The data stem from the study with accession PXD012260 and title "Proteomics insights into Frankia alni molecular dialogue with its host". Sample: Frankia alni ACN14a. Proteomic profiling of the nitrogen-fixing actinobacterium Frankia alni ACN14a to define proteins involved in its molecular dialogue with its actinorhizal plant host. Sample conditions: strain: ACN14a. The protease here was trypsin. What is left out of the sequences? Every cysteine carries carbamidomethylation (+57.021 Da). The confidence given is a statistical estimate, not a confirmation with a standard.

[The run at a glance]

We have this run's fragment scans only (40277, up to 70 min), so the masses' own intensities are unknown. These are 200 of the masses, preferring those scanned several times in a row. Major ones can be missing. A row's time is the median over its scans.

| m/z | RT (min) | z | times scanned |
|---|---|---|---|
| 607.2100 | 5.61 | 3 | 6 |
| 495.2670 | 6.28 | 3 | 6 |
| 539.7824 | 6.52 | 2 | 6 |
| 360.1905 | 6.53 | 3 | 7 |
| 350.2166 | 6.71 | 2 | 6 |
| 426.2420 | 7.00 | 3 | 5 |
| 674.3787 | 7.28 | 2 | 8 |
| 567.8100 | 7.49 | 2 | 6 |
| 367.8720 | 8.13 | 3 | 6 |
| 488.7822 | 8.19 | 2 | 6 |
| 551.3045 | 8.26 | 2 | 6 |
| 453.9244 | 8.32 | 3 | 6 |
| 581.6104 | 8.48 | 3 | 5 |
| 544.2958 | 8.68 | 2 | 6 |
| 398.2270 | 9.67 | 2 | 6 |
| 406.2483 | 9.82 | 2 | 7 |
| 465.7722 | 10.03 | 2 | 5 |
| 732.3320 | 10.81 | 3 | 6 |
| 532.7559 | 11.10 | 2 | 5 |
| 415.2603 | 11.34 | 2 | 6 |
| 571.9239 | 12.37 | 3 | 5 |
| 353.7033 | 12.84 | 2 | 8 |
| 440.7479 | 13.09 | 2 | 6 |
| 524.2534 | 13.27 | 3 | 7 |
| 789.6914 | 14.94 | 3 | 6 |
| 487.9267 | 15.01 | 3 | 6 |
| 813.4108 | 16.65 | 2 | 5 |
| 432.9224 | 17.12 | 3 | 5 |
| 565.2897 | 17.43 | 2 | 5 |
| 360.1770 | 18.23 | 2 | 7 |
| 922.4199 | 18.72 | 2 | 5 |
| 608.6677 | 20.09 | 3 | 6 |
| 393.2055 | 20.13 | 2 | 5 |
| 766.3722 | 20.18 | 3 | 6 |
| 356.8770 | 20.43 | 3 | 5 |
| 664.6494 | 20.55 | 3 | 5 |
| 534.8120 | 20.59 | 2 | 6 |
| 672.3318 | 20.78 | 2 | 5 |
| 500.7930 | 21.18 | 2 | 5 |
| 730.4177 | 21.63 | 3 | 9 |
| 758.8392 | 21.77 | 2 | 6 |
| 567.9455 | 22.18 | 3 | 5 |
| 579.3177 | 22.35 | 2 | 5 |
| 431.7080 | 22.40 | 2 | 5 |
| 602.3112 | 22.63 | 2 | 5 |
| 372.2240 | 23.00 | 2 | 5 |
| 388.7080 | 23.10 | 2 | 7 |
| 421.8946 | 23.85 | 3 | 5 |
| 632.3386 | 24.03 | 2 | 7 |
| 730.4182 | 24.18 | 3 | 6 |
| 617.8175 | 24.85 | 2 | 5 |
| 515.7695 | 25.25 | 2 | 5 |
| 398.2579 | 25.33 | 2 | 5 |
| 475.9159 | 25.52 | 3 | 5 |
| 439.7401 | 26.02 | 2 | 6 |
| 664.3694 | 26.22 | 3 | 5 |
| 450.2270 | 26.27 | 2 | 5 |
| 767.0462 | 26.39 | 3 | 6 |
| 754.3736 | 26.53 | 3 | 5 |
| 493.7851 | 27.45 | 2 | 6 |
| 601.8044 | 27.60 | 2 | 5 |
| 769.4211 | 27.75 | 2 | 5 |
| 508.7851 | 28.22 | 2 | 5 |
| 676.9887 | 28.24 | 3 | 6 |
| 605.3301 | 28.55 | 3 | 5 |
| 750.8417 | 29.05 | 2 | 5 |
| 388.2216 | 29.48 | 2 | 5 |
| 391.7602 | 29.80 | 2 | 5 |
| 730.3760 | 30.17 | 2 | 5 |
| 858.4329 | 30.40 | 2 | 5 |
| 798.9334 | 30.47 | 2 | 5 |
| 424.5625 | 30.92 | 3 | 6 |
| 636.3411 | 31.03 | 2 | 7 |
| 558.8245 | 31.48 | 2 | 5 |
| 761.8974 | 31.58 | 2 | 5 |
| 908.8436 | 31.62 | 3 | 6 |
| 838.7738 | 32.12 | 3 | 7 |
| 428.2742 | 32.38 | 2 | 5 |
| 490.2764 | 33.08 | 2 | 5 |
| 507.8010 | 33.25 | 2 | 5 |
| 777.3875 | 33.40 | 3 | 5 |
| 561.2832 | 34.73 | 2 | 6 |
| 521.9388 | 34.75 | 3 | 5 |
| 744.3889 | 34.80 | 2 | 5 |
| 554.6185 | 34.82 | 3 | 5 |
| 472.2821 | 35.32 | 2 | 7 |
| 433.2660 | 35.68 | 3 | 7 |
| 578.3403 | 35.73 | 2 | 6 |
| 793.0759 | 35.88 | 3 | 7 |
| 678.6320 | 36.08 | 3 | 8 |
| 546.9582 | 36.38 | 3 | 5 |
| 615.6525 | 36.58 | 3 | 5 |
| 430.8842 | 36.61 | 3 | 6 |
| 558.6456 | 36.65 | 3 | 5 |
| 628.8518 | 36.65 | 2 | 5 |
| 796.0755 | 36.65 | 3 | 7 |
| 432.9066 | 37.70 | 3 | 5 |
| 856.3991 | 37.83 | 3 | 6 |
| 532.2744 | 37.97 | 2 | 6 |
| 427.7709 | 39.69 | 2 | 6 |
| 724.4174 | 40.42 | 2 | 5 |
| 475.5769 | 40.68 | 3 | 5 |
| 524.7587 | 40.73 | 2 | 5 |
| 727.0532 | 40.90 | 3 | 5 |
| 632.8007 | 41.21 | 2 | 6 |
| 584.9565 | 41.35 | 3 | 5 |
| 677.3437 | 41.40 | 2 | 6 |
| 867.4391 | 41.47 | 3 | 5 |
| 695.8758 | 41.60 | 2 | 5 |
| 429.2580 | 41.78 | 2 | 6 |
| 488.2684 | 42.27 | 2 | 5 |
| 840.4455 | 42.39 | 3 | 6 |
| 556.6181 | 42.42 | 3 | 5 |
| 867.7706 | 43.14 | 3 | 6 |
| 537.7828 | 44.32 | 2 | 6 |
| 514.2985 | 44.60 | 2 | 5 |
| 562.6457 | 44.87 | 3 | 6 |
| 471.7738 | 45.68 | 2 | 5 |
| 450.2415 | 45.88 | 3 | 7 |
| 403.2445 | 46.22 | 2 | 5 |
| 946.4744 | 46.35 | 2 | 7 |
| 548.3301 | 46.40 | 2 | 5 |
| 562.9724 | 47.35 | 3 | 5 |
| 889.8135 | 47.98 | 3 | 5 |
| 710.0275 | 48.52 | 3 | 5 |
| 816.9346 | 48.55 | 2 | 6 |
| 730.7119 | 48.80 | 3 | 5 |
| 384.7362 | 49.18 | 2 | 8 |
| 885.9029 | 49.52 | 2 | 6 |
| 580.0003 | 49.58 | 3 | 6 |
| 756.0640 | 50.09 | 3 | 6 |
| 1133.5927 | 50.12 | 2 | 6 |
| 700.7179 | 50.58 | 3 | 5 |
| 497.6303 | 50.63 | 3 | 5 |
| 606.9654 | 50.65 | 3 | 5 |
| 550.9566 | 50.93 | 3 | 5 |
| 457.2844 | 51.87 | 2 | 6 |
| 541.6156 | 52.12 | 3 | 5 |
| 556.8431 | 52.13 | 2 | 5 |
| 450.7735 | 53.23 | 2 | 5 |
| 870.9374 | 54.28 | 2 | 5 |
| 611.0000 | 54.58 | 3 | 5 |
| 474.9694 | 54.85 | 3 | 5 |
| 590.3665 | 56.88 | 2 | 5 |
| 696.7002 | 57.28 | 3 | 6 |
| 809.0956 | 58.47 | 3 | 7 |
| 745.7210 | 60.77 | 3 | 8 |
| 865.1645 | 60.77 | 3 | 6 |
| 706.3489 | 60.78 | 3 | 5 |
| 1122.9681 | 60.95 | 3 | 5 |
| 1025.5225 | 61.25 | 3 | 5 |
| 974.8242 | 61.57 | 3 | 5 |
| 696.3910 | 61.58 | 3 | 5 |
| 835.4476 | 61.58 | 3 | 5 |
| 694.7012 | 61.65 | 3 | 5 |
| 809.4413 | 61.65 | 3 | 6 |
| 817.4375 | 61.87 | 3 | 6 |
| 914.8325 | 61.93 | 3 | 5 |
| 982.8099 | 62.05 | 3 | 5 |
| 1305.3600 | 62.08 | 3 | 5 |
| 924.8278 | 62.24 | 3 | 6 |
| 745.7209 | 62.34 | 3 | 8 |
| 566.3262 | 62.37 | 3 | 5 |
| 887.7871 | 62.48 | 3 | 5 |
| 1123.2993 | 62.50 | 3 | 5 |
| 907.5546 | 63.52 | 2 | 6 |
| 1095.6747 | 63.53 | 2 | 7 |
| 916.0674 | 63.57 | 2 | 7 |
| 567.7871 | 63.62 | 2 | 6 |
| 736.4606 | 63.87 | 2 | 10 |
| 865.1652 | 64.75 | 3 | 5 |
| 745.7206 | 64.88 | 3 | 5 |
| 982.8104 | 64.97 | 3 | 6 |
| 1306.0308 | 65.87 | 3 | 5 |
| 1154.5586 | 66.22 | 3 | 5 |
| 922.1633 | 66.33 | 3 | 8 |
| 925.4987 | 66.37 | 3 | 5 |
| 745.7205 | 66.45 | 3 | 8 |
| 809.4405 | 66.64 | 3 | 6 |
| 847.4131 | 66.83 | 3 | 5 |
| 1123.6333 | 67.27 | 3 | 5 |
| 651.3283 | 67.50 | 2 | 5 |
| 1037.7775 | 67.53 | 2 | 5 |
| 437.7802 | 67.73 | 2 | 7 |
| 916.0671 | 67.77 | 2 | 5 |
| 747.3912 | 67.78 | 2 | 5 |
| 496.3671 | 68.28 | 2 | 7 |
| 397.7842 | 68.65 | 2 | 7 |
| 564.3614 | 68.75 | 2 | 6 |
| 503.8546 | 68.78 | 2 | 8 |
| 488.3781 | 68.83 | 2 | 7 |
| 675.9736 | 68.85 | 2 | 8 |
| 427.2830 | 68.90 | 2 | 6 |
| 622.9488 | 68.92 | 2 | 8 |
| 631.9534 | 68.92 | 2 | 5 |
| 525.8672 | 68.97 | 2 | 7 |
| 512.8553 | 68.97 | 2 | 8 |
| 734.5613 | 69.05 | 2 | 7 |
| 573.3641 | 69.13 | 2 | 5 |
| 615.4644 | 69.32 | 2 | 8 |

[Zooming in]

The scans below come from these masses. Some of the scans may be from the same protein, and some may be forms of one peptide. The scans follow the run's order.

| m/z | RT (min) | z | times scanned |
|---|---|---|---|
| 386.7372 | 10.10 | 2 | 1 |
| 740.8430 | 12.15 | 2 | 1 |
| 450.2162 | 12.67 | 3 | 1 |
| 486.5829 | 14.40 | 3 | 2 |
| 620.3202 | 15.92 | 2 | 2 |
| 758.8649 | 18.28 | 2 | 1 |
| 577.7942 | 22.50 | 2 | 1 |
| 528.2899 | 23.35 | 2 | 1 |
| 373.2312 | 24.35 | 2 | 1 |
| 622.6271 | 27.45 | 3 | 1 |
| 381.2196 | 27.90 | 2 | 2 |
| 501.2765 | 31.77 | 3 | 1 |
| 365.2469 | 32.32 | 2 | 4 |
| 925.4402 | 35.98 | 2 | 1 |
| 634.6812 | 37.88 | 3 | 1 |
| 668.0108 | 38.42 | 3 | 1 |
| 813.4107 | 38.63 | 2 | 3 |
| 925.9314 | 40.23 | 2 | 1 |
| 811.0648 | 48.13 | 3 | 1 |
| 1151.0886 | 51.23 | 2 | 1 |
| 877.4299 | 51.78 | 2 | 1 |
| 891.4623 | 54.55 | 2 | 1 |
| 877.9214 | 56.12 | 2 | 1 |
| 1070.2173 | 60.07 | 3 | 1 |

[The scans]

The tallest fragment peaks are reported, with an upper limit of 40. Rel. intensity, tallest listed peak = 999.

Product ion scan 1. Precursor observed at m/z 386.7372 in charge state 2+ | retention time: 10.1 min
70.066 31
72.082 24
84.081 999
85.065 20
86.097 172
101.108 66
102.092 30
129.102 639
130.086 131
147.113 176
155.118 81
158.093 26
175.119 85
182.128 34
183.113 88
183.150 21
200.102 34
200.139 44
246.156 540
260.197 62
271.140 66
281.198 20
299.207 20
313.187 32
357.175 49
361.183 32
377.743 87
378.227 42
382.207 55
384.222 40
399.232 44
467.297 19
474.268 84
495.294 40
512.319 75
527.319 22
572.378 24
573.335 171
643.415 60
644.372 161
Top hit: KAVIDAR
Assignment confidence: 99%
From: Probable transcriptional regulatory protein FRAAL2138 (FRAAL2138, Q0RNU9)
Explained peaks:
175.119 → y1
246.156 → y2
361.183 → y3
474.268 → y4
573.335 → y5
644.372 → y6
200.139 → b2
299.207 → b3
527.319 → b5
158.093 → y1-NH3
182.128 → b2-H2O
183.113 → b2-NH3
281.198 → b3-H2O
101.108 → a1
378.227 → precursor-NH3++
72.082 → immonium V
84.081 → immonium K-NH3
86.097 → immonium L/I
Likely interfering peptide: KAQAIIK (2+), giving y1 147.113, y2 260.197, b4 399.232, b5 512.319, y5 572.378, y6 643.415

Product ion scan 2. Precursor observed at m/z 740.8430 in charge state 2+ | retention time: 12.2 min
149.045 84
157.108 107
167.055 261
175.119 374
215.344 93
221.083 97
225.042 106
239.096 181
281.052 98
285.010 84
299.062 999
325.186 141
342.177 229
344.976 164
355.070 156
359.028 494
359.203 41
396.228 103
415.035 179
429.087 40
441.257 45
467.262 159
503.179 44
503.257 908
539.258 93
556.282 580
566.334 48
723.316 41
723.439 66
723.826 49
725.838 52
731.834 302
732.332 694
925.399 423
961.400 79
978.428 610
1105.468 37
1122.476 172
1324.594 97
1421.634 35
Top hit: RGQVDGSYDGSPSR
Assignment confidence: 90%
From: Uncharacterized protein (FRAAL4357, Q0RHM7)
Explained peaks:
175.119 → y1
359.203 → y3
503.257 → y5
925.399 → y9
441.257 → b4
556.282 → b5
978.428 → b9
1122.476 → b11
157.108 → y1-H2O
342.177 → y3-NH3
539.258 → b5-NH3
961.400 → b9-NH3
1105.468 → b11-NH3
731.834 → precursor-H2O++
732.332 → precursor-NH3++

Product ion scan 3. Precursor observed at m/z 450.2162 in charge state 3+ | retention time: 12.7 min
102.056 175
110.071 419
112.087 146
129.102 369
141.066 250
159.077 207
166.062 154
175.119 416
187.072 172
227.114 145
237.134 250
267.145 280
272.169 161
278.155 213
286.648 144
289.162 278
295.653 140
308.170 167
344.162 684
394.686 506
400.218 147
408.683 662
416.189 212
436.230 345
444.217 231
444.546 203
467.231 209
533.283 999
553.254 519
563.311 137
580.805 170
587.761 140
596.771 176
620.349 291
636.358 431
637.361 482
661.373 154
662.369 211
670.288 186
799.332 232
Top hit: SRGDRDEPFGGR
Assignment confidence: 99%
From: Aldehyde dehydrogenase (FRAAL1749, Q0RPX8)
Explained peaks:
175.119 → y1
289.162 → y3
436.230 → y4
533.283 → y5
267.145 → y5++
467.231 → y8++
553.254 → y10++
416.189 → b4
286.648 → b5++
344.162 → b6++
408.683 → b7++
587.761 → b11++
227.114 → b2-NH3
670.288 → b6-NH3
799.332 → b7-NH3
444.217 → precursor-H2O+++
444.546 → precursor-NH3+++
102.056 → immonium E
112.087 → immonium R-NH3

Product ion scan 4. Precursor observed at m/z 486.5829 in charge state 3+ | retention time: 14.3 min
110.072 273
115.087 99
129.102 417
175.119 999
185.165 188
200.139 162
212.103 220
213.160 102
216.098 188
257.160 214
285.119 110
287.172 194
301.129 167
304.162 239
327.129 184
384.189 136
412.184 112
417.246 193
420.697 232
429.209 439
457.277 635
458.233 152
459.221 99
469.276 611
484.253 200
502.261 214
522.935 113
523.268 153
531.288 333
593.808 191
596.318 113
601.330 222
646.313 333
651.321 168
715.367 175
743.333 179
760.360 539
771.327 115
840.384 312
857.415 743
Top hit: AKSQSVPNDNIER
Assignment confidence: 99%
From: Probable transcriptional regulatory protein FRAAL2138 (FRAAL2138, Q0RNU9)
Explained peaks:
175.119 → y1
304.162 → y2
417.246 → y3
531.288 → y4
646.313 → y5
760.360 → y6
857.415 → y7
429.209 → y7++
200.139 → b2
287.172 → b3
502.261 → b5
601.330 → b6
743.333 → y6-NH3
840.384 → y7-NH3
420.697 → y7-NH3++
484.253 → b5-H2O
212.103 → int PN
216.098 → int SQ
327.129 → int PND

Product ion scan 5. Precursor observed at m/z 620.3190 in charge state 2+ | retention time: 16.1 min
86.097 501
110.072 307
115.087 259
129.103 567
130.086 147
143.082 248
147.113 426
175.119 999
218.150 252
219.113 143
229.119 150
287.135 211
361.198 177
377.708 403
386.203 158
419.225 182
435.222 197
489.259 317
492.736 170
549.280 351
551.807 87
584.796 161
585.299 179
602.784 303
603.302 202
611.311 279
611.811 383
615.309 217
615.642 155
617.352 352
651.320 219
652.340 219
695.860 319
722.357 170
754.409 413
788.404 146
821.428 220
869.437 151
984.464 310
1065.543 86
Top hit: AALDDHKQWR
Assignment confidence: 90%
From: Aldehyde dehydrogenase (FRAAL1749, Q0RPX8)
Explained peaks:
175.119 → y1
361.198 → y2
489.259 → y3
617.352 → y4
754.409 → y5
377.708 → y5++
869.437 → y6
435.222 → y6++
984.464 → y7
492.736 → y7++
549.280 → y8++
584.796 → y9++
143.082 → b2
115.087 → a2
611.311 → precursor-H2O++
229.119 → int LD
86.097 → immonium L/I
110.072 → immonium H
585.299 → y9++ isotope
611.811 → precursor-H2O++ isotope
Likely interfering peptide: HRIEDAVSNAK (2+), giving y1 147.113, y2 218.150, y4 419.225, b5 651.320, b6 722.357, b7 821.428

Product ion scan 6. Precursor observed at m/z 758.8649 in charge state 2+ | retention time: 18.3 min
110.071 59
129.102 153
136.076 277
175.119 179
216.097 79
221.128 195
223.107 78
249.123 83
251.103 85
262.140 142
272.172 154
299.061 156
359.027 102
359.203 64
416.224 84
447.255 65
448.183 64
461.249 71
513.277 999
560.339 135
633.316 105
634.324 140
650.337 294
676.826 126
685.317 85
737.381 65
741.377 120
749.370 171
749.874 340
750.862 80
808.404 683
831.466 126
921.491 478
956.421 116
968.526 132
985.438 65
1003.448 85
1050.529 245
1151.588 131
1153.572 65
Top hit: none found

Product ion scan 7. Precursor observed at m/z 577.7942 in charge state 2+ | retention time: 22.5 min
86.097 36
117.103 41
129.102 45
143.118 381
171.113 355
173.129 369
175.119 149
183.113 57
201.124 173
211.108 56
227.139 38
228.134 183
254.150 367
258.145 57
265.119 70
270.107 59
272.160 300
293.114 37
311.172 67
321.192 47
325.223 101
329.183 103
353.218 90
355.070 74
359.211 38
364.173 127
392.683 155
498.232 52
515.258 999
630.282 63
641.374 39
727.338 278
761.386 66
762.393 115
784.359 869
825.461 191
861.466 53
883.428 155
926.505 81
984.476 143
Top hit: AVTVGPDPNER
Assignment confidence: 99%
From: Aldehyde dehydrogenase (FRAAL1749, Q0RPX8)
Explained peaks:
175.119 → y1
515.258 → y4
630.282 → y5
727.338 → y6
364.173 → y6++
784.359 → y7
392.683 → y7++
883.428 → y8
984.476 → y9
171.113 → b2
272.160 → b3
498.232 → y4-NH3
254.150 → b3-H2O
353.218 → b4-H2O
143.118 → a2
173.129 → int VT-CO
183.113 → int VT-H2O
201.124 → int VT
258.145 → int TVG
270.107 → int GPD

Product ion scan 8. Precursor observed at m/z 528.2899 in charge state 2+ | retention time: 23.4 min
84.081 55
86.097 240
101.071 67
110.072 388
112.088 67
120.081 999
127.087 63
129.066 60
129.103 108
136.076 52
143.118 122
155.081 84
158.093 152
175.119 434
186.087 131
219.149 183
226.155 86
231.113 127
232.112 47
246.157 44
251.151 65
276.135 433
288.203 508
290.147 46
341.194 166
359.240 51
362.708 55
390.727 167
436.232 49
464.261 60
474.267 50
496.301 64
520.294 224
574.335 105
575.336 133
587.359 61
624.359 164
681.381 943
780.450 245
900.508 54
Top hit: GAFVGGAHLAR
Assignment confidence: 99%
From: Aldehyde dehydrogenase (FRAAL1749, Q0RPX8)
Explained peaks:
175.119 → y1
246.157 → y2
359.240 → y3
496.301 → y4
624.359 → y6
681.381 → y7
341.194 → y7++
780.450 → y8
390.727 → y8++
464.261 → y9++
129.066 → b2
276.135 → b3
158.093 → y1-NH3
101.071 → a2
186.087 → int GGA
251.151 → int HL
86.097 → immonium L/I
110.072 → immonium H
112.088 → immonium R-NH3
120.081 → immonium F

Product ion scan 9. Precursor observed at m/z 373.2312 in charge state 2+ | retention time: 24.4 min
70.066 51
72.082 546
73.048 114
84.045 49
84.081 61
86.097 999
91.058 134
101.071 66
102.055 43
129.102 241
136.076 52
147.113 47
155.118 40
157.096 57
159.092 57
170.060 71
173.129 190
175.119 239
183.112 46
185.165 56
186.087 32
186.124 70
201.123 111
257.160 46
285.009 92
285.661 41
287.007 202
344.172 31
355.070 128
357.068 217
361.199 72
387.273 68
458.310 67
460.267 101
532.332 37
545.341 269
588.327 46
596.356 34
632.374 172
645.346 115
Top hit: LSSALVR
Assignment confidence: 99%
From: Aldehyde dehydrogenase (FRAAL1749, Q0RPX8)
Explained peaks:
175.119 → y1
387.273 → y3
458.310 → y4
545.341 → y5
632.374 → y6
201.123 → b2
257.160 → y2-NH3
183.112 → b2-H2O
173.129 → a2
72.082 → immonium V
86.097 → immonium L/I

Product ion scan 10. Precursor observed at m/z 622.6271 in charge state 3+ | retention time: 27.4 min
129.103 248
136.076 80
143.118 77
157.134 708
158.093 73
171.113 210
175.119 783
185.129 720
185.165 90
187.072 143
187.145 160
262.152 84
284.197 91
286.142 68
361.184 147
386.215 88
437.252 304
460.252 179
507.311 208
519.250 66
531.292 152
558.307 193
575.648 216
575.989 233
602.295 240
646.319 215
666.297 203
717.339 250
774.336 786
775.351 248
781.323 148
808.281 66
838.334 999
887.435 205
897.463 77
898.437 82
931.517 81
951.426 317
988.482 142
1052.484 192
Top hit: ALVSNGSNATIGDM(ox)EQSR
Assignment confidence: 99%
From: Uncharacterized protein (FRAAL4357, Q0RHM7)
Explained peaks:
175.119 → y1
262.152 → y2
519.250 → y4
666.297 → y5
781.323 → y6
838.334 → y7
951.426 → y8
1052.484 → y9
185.129 → b2
284.197 → b3
158.093 → y1-NH3
602.295 → y5-CH4SO
774.336 → y7-CH4SO
898.437 → b10-NH3
157.134 → a2
143.118 → int IG-CO
171.113 → int IG
286.142 → int IGD

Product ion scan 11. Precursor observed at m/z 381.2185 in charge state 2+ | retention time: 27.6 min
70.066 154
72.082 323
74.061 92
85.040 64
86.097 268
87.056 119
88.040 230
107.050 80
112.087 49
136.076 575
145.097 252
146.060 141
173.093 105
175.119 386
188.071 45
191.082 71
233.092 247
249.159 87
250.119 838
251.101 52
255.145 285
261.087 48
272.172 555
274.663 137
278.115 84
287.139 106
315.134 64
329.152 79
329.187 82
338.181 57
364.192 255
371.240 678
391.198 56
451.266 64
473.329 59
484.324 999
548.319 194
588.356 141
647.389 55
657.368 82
Top hit: GGVPLYR
Assignment confidence: 99%
From: Aldehyde dehydrogenase (FRAAL1749, Q0RPX8)
Explained peaks:
175.119 → y1
338.181 → y2
451.266 → y3
548.319 → y4
274.663 → y4++
647.389 → y5
87.056 → a2
70.066 → immonium P
72.082 → immonium V
86.097 → immonium L/I
112.087 → immonium R-NH3
136.076 → immonium Y

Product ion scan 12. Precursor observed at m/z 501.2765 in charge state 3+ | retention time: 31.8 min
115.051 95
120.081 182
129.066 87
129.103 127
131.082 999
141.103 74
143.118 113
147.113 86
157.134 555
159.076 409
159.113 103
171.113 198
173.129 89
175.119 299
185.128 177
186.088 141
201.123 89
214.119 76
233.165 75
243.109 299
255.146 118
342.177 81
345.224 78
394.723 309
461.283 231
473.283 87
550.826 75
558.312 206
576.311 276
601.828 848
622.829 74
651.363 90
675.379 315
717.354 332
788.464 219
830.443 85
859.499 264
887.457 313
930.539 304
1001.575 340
Top hit: SAGGQVAAALVDTGKR at M+1
Assignment confidence: 99%
From: Aldehyde dehydrogenase (FRAAL1749, Q0RPX8)
Explained peaks:
175.119 → y1
461.283 → y4
576.311 → y5
675.379 → y6
788.464 → y7
859.499 → y8
930.539 → y9
1001.575 → y10
550.826 → y11++
159.076 → b2
131.082 → a2
115.051 → int GG
129.066 → int AG
143.118 → int VA-CO
157.134 → int AL-CO
171.113 → int VA
185.128 → int AL
186.088 → int GQ
214.119 → int AAA
243.109 → int GGQ
342.177 → int GGQV

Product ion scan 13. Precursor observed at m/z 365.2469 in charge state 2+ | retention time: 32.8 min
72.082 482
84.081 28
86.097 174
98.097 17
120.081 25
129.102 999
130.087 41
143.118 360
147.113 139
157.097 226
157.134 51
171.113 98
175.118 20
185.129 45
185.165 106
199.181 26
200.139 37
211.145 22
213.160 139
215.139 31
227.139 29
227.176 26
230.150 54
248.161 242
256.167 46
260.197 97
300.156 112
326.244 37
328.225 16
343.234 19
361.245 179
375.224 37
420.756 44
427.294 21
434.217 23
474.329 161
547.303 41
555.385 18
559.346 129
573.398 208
Top hit: GVVLLTK
Assignment confidence: 99%
From: Probable transcriptional regulatory protein FRAAL2138 (FRAAL2138, Q0RNU9)
Explained peaks:
147.113 → y1
248.161 → y2
361.245 → y3
474.329 → y4
573.398 → y5
157.097 → b2
256.167 → b3
130.087 → y1-NH3
230.150 → y2-H2O
343.234 → y3-H2O
555.385 → y5-H2O
328.225 → y6-NH3++
129.102 → a2
185.165 → int VL-CO
199.181 → int LL-CO
213.160 → int VL
215.139 → int LT
227.176 → int LL
326.244 → int VLL
427.294 → int VLLT
72.082 → immonium V
84.081 → immonium K-NH3
86.097 → immonium L/I

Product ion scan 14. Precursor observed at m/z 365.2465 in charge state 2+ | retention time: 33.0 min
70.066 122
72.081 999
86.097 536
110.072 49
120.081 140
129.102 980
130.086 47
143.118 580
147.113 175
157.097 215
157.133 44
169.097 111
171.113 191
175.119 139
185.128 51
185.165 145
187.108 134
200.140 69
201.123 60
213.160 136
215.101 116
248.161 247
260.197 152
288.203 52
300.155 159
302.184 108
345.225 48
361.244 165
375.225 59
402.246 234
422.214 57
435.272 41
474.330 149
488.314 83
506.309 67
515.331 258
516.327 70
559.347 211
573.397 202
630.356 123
Same precursor as scan 13 and at about the same time. Recurring here: that scan's b2, y1, y2, y3, y4 and y5.
Top hit: GVVLLTK
Assignment confidence: 99%
From: Probable transcriptional regulatory protein FRAAL2138 (FRAAL2138, Q0RNU9)
Explained peaks:
147.113 → y1
248.161 → y2
361.244 → y3
474.330 → y4
573.397 → y5
157.097 → b2
130.086 → y1-NH3
129.102 → a2
185.165 → int VL-CO
213.160 → int VL
72.081 → immonium V
86.097 → immonium L/I

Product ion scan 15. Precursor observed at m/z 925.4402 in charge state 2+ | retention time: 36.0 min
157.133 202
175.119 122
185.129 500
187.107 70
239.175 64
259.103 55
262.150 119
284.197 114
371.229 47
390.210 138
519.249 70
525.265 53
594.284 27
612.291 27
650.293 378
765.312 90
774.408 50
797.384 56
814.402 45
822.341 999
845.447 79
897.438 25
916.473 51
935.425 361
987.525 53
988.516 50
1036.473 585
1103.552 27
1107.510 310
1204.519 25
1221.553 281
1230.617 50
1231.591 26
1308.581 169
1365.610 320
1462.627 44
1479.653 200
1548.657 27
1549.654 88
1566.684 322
Against scan 10, this peptide measures about 15.99 Da lighter. Shared peaks include that scan's b2, b3, y1, y2 and y4. Shifted by that mass: that scan's y5 to 650.293, y7 to 822.341, y8 to 935.425, y9 to 1036.473.
Top hit: ALVSNGSNATIGDMEQSR
Assignment confidence: 99%
From: Uncharacterized protein (FRAAL4357, Q0RHM7)
Explained peaks:
175.119 → y1
262.150 → y2
390.210 → y3
519.249 → y4
650.293 → y5
822.341 → y7
935.425 → y8
1036.473 → y9
1107.510 → y10
1221.553 → y11
1308.581 → y12
1365.610 → y13
1479.653 → y14
1566.684 → y15
185.129 → b2
284.197 → b3
371.229 → b4
814.402 → b9
1204.519 → y11-NH3
1462.627 → y14-NH3
1549.654 → y15-NH3
525.265 → b6-NH3
797.384 → b9-NH3
897.438 → b10-H2O
157.133 → a2
187.107 → int VS
259.103 → int SNG

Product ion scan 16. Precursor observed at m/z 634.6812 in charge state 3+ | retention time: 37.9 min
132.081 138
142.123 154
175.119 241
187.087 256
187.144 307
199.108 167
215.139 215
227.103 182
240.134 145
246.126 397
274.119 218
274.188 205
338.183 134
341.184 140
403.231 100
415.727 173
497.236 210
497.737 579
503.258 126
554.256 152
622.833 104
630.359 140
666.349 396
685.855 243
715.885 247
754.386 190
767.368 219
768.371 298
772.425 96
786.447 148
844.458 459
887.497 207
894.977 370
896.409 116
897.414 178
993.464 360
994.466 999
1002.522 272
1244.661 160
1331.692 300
Top hit: ITGSLVSGGKDTGVNIEVR
Assignment confidence: 99%
From: Uncharacterized protein (FRAAL4357, Q0RHM7)
Explained peaks:
175.119 → y1
274.188 → y2
403.231 → y3
630.359 → y5
786.447 → y7
887.497 → y8
1002.522 → y9
1244.661 → y12
622.833 → y12++
1331.692 → y13
666.349 → y13++
715.885 → y14++
844.458 → y17++
894.977 → y18++
215.139 → b2
772.425 → b9
341.184 → b4-H2O
187.144 → a2
Likely interfering peptide: SWPENVSEYR (2+), giving b2 274.119, y2 338.183, y4 554.256, y6 767.368, y7 896.409, y8 993.464

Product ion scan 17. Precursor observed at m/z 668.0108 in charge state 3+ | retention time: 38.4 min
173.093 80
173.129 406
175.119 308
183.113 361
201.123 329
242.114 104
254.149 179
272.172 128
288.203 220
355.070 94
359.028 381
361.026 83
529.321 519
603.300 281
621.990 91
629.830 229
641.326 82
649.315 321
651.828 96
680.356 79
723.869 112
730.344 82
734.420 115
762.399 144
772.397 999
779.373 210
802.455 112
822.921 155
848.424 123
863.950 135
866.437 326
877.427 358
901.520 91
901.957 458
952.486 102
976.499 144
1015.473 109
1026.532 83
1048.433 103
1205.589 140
Top hit: SKHPNFTTLVDIGQTDTK
Assignment confidence: 60%
From: Uncharacterized protein (FRAAL4357, Q0RHM7), if the peptide is right
Explained peaks:
649.315 → y6
762.399 → y7
877.427 → y8
976.499 → y9
1026.532 → b9
173.093 → y3-H2O++

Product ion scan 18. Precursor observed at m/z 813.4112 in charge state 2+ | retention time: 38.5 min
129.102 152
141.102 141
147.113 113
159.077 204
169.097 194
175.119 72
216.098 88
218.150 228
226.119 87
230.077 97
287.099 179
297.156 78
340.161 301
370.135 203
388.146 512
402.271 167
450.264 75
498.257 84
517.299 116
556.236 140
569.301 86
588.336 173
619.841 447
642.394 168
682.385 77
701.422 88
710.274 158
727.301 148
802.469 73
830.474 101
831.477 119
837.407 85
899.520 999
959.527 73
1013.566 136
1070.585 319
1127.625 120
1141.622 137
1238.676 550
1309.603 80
Top hit: TGGGDPAGNPTLADAIAK
Assignment confidence: 99%
From: Probable transcriptional regulatory protein FRAAL2138 (FRAAL2138, Q0RNU9)
Explained peaks:
147.113 → y1
218.150 → y2
402.271 → y4
517.299 → y5
588.336 → y6
701.422 → y7
802.469 → y8
899.520 → y9
450.264 → y9++
1013.566 → y10
1070.585 → y11
1141.622 → y12
1238.676 → y13
619.841 → y13++
159.077 → b2
216.098 → b3
388.146 → b5
556.236 → b7
727.301 → b9
129.102 → y1-H2O
370.135 → b5-H2O
710.274 → b9-NH3
141.102 → int PA-CO
169.097 → int PA
226.119 → int PAG
230.077 → int GGD
287.099 → int GGGD
340.161 → int PAGN
498.257 → int PTLAD

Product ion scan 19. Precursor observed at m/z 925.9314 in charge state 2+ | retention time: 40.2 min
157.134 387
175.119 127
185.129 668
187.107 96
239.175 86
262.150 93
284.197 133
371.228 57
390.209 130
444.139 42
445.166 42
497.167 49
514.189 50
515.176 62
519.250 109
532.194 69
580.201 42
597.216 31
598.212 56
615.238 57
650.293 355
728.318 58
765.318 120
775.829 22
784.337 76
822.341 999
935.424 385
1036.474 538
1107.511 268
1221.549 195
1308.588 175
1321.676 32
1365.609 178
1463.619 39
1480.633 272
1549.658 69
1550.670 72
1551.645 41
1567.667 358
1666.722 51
Relative to scan 15, the neutral mass is about 0.98 Da heavier. The peaks in common include that scan's y5, y7, y8, y9, y10, y11, y12 and y13. Shifted by that mass: that scan's y14 to 1480.633, y15 to 1567.667.
Top hit: ALVSN(deam)GSNATIGDMEQSR
Assignment confidence: 99%
From: Uncharacterized protein (FRAAL4357, Q0RHM7)
Explained peaks:
175.119 → y1
262.150 → y2
390.209 → y3
519.250 → y4
650.293 → y5
765.318 → y6
822.341 → y7
935.424 → y8
1036.474 → y9
1107.511 → y10
1221.549 → y11
1308.588 → y12
1365.609 → y13
1480.633 → y14
1567.667 → y15
784.337 → y15++
1666.722 → y16
185.129 → b2
284.197 → b3
371.228 → b4
1463.619 → y14-NH3
1549.658 → y15-H2O
775.829 → y15-NH3++
157.134 → a2
187.107 → int VS
1550.670 → y15-H2O isotope

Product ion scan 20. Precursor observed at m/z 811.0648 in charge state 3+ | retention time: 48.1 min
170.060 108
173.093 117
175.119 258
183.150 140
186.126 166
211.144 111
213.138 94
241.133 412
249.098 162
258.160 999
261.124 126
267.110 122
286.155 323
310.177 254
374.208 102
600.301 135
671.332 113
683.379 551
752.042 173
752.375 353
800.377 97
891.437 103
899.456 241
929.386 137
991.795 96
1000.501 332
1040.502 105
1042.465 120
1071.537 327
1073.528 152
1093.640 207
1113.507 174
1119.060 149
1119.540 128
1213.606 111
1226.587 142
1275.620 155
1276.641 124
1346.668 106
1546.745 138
Top hit: WVAEDGKVAEAGFATSEPYIYK
Assignment confidence: 90%
From: Uncharacterized protein (FRAAL4357, Q0RHM7)
Explained peaks:
310.177 → y2
683.379 → y5
899.456 → y7
1000.501 → y8
1071.537 → y9
1275.620 → y11
1346.668 → y12
1546.745 → y14
1073.528 → y20++
286.155 → b2
258.160 → a2
173.093 → int AT
186.126 → int GK
261.124 → int PY
374.208 → int PYI

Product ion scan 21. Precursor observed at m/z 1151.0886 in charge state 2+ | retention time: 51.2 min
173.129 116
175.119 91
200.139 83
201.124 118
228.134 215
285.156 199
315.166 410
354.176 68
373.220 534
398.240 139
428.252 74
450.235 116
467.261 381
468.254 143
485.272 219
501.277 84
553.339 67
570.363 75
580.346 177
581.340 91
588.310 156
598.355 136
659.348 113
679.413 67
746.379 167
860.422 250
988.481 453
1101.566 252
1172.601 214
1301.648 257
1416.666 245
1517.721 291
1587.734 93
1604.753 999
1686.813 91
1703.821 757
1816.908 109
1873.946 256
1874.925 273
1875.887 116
Top hit: SINLGIVSTDEAIQNSASQPTR
Assignment confidence: 99%
From: Uncharacterized protein (FRAAL4357, Q0RHM7)
Explained peaks:
175.119 → y1
373.220 → y3
501.277 → y4
588.310 → y5
659.348 → y6
746.379 → y7
860.422 → y8
988.481 → y9
1101.566 → y10
1172.601 → y11
1301.648 → y12
1416.666 → y13
1517.721 → y14
1604.753 → y15
1703.821 → y16
1816.908 → y17
201.124 → b2
315.166 → b3
428.252 → b4
485.272 → b5
598.355 → b6
1587.734 → y15-NH3
467.261 → b5-H2O
580.346 → b6-H2O
679.413 → b7-H2O
173.129 → a2
570.363 → a6
200.139 → int IN-CO
228.134 → int IN
285.156 → int NLG
398.240 → int INLG

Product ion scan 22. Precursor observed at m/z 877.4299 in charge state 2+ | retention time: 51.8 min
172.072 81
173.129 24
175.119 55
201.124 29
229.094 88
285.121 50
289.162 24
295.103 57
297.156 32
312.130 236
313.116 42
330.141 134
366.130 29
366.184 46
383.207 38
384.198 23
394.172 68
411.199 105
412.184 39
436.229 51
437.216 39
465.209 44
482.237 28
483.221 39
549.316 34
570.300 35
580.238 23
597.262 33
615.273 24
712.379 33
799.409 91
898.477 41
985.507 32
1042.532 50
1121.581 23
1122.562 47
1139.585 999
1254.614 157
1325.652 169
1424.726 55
Top hit: NGGTVADPGSVSYLFNR
Assignment confidence: 99%
From: Probable transcriptional regulatory protein FRAAL2138 (FRAAL2138, Q0RNU9)
Explained peaks:
175.119 → y1
289.162 → y2
436.229 → y3
549.316 → y4
712.379 → y5
799.409 → y6
898.477 → y7
985.507 → y8
1042.532 → y9
1139.585 → y10
570.300 → y10++
1254.614 → y11
1325.652 → y12
1424.726 → y13
172.072 → b2
229.094 → b3
330.141 → b4
615.273 → b7
1121.581 → y10-H2O
1122.562 → y10-NH3
312.130 → b4-H2O
313.116 → b4-NH3
411.199 → b5-H2O
412.184 → b5-NH3
482.237 → b6-H2O
483.221 → b6-NH3
597.262 → b7-H2O
173.129 → int TV-CO
201.124 → int TV

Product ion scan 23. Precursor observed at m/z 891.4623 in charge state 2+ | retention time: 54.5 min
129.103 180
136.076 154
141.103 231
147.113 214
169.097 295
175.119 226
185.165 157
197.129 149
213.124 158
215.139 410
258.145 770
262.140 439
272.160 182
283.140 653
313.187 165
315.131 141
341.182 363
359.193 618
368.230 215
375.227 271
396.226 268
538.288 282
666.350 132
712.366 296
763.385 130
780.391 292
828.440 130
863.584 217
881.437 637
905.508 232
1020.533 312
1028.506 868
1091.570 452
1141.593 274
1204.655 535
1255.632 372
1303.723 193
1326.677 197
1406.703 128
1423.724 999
Top hit: SGLTPANLFTNQYIDK
Assignment confidence: 90%
From: Uncharacterized protein (FRAAL4357, Q0RHM7)
Explained peaks:
147.113 → y1
262.140 → y2
375.227 → y3
538.288 → y4
666.350 → y5
780.391 → y6
881.437 → y7
1028.506 → y8
1141.593 → y9
1255.632 → y10
1326.677 → y11
1423.724 → y12
712.366 → y12++
258.145 → b3
359.193 → b4
129.103 → y1-H2O
1406.703 → y12-NH3
341.182 → b4-H2O
141.103 → int PA-CO
169.097 → int PA
197.129 → int LT-H2O
215.139 → int LT
272.160 → int GLT
283.140 → int PAN
396.226 → int PANL
136.076 → immonium Y

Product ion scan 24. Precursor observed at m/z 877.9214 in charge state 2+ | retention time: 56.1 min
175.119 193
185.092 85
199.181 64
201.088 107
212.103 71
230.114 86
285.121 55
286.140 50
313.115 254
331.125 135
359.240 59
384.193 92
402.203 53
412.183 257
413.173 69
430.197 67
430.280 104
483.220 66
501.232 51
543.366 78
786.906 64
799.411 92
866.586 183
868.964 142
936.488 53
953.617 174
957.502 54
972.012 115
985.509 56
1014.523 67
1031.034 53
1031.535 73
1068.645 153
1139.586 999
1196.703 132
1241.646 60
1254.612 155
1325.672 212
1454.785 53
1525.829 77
Compared with scan 22, this peptide measures about 0.98 Da heavier. Recurring here: that scan's y1, y6, y8, y10 and y11. Moved by the same mass: that scan's b4 to 331.125.
Top hit: N(deam)GGTVADPGSVSYLFNR
Assignment confidence: 85%
From: Probable transcriptional regulatory protein FRAAL2138 (FRAAL2138, Q0RNU9)
Explained peaks:
175.119 → y1
799.411 → y6
985.509 → y8
1139.586 → y10
1254.612 → y11
331.125 → b4
430.197 → b5
501.232 → b6
313.115 → b4-H2O
412.183 → b5-H2O
483.220 → b6-H2O
286.140 → int VAD

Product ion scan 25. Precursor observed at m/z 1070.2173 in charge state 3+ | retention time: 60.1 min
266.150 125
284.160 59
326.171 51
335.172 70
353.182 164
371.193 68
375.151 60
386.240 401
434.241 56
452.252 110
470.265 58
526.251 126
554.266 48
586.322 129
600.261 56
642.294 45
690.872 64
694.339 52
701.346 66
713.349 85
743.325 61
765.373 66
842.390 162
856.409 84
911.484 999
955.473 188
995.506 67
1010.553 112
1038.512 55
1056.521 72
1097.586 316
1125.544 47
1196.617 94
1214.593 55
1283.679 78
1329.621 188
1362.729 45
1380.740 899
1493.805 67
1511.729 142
Top hit: VAAGDADLEITSADISWLPSVSVPLDAEPAAK
Assignment confidence: 99%
From: Probable transcriptional regulatory protein FRAAL2138 (FRAAL2138, Q0RNU9)
Explained peaks:
386.240 → y4
586.322 → y6
701.346 → y7
911.484 → y9
1010.553 → y10
1097.586 → y11
1283.679 → y13
1380.740 → y14
690.872 → y14++
600.261 → b7
713.349 → b8
842.390 → b9
955.473 → b10
1056.521 → b11
1214.593 → b13
1329.621 → b14
1038.512 → b11-H2O
1125.544 → b12-H2O
1511.729 → b16-H2O
266.150 → int PSV-H2O
284.160 → int PSV
326.171 → int PLD
371.193 → int PSVS
375.151 → int TSAD
470.265 → int PSVSV
526.251 → int PLDAE

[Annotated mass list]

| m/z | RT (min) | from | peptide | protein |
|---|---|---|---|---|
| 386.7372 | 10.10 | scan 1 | KAVIDAR | FRAAL2138 |
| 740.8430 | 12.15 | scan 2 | RGQVDGSYDGSPSR | Uncharacterized protein (Q0RHM7) |
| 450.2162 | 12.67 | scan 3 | SRGDRDEPFGGR | Aldehyde dehydrogenase (Q0RPX8) |
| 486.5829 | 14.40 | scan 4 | AKSQSVPNDNIER | FRAAL2138 |
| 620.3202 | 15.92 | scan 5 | AALDDHKQWR | Aldehyde dehydrogenase (Q0RPX8) |
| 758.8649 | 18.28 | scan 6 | unlabelled | - |
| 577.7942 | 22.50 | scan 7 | AVTVGPDPNER | Aldehyde dehydrogenase (Q0RPX8) |
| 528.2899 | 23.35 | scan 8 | GAFVGGAHLAR | Aldehyde dehydrogenase (Q0RPX8) |
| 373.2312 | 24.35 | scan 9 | LSSALVR | Aldehyde dehydrogenase (Q0RPX8) |
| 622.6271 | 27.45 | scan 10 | ALVSNGSNATIGDM(ox)EQSR | Uncharacterized protein (Q0RHM7) |
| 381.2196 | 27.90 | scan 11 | GGVPLYR | Aldehyde dehydrogenase (Q0RPX8) |
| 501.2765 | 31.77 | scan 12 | SAGGQVAAALVDTGKR at M+1 | Aldehyde dehydrogenase (Q0RPX8) |
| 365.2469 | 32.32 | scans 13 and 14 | GVVLLTK | FRAAL2138 |
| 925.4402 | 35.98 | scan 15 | ALVSNGSNATIGDMEQSR | Uncharacterized protein (Q0RHM7) |
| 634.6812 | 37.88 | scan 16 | ITGSLVSGGKDTGVNIEVR | Uncharacterized protein (Q0RHM7) |
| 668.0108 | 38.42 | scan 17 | SKHPNFTTLVDIGQTDTK (uncertain) | Uncharacterized protein (Q0RHM7), if the peptide is right |
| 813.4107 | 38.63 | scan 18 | TGGGDPAGNPTLADAIAK | FRAAL2138 |
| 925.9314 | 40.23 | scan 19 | ALVSN(deam)GSNATIGDMEQSR | Uncharacterized protein (Q0RHM7) |
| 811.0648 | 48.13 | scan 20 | WVAEDGKVAEAGFATSEPYIYK | Uncharacterized protein (Q0RHM7) |
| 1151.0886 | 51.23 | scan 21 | SINLGIVSTDEAIQNSASQPTR | Uncharacterized protein (Q0RHM7) |
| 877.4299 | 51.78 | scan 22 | NGGTVADPGSVSYLFNR | FRAAL2138 |
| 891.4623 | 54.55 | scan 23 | SGLTPANLFTNQYIDK | Uncharacterized protein (Q0RHM7) |
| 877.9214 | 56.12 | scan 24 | N(deam)GGTVADPGSVSYLFNR | FRAAL2138 |
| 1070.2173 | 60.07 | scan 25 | VAAGDADLEITSADISWLPSVSVPLDAEPAAK | FRAAL2138 |

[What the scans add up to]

- Scans 1, 4, 13, 14, 18, 22, 24 and 25: 6 peptides of Probable transcriptional regulatory protein FRAAL2138 (FRAAL2138, Q0RNU9). These scans cover residues 14-20, 38-68, 121-137, 139-145 and 187-218 of its 251 residues.
- Scans 2, 10, 15, 16, 19, 20, 21 and 23: 6 peptides of Uncharacterized protein (FRAAL4357, Q0RHM7). These scans cover residues 95-113, 133-154, 210-245, 342-359 and 380-395 of its 400 residues. Scan 17 may belong here too.
- Scans 3, 5, 7, 8, 9, 11 and 12: 7 peptides of Aldehyde dehydrogenase (FRAAL1749, Q0RPX8). These scans cover residues 103-112, 248-254, 268-283, 390-396, 491-502 and 508-529 of its 543 residues.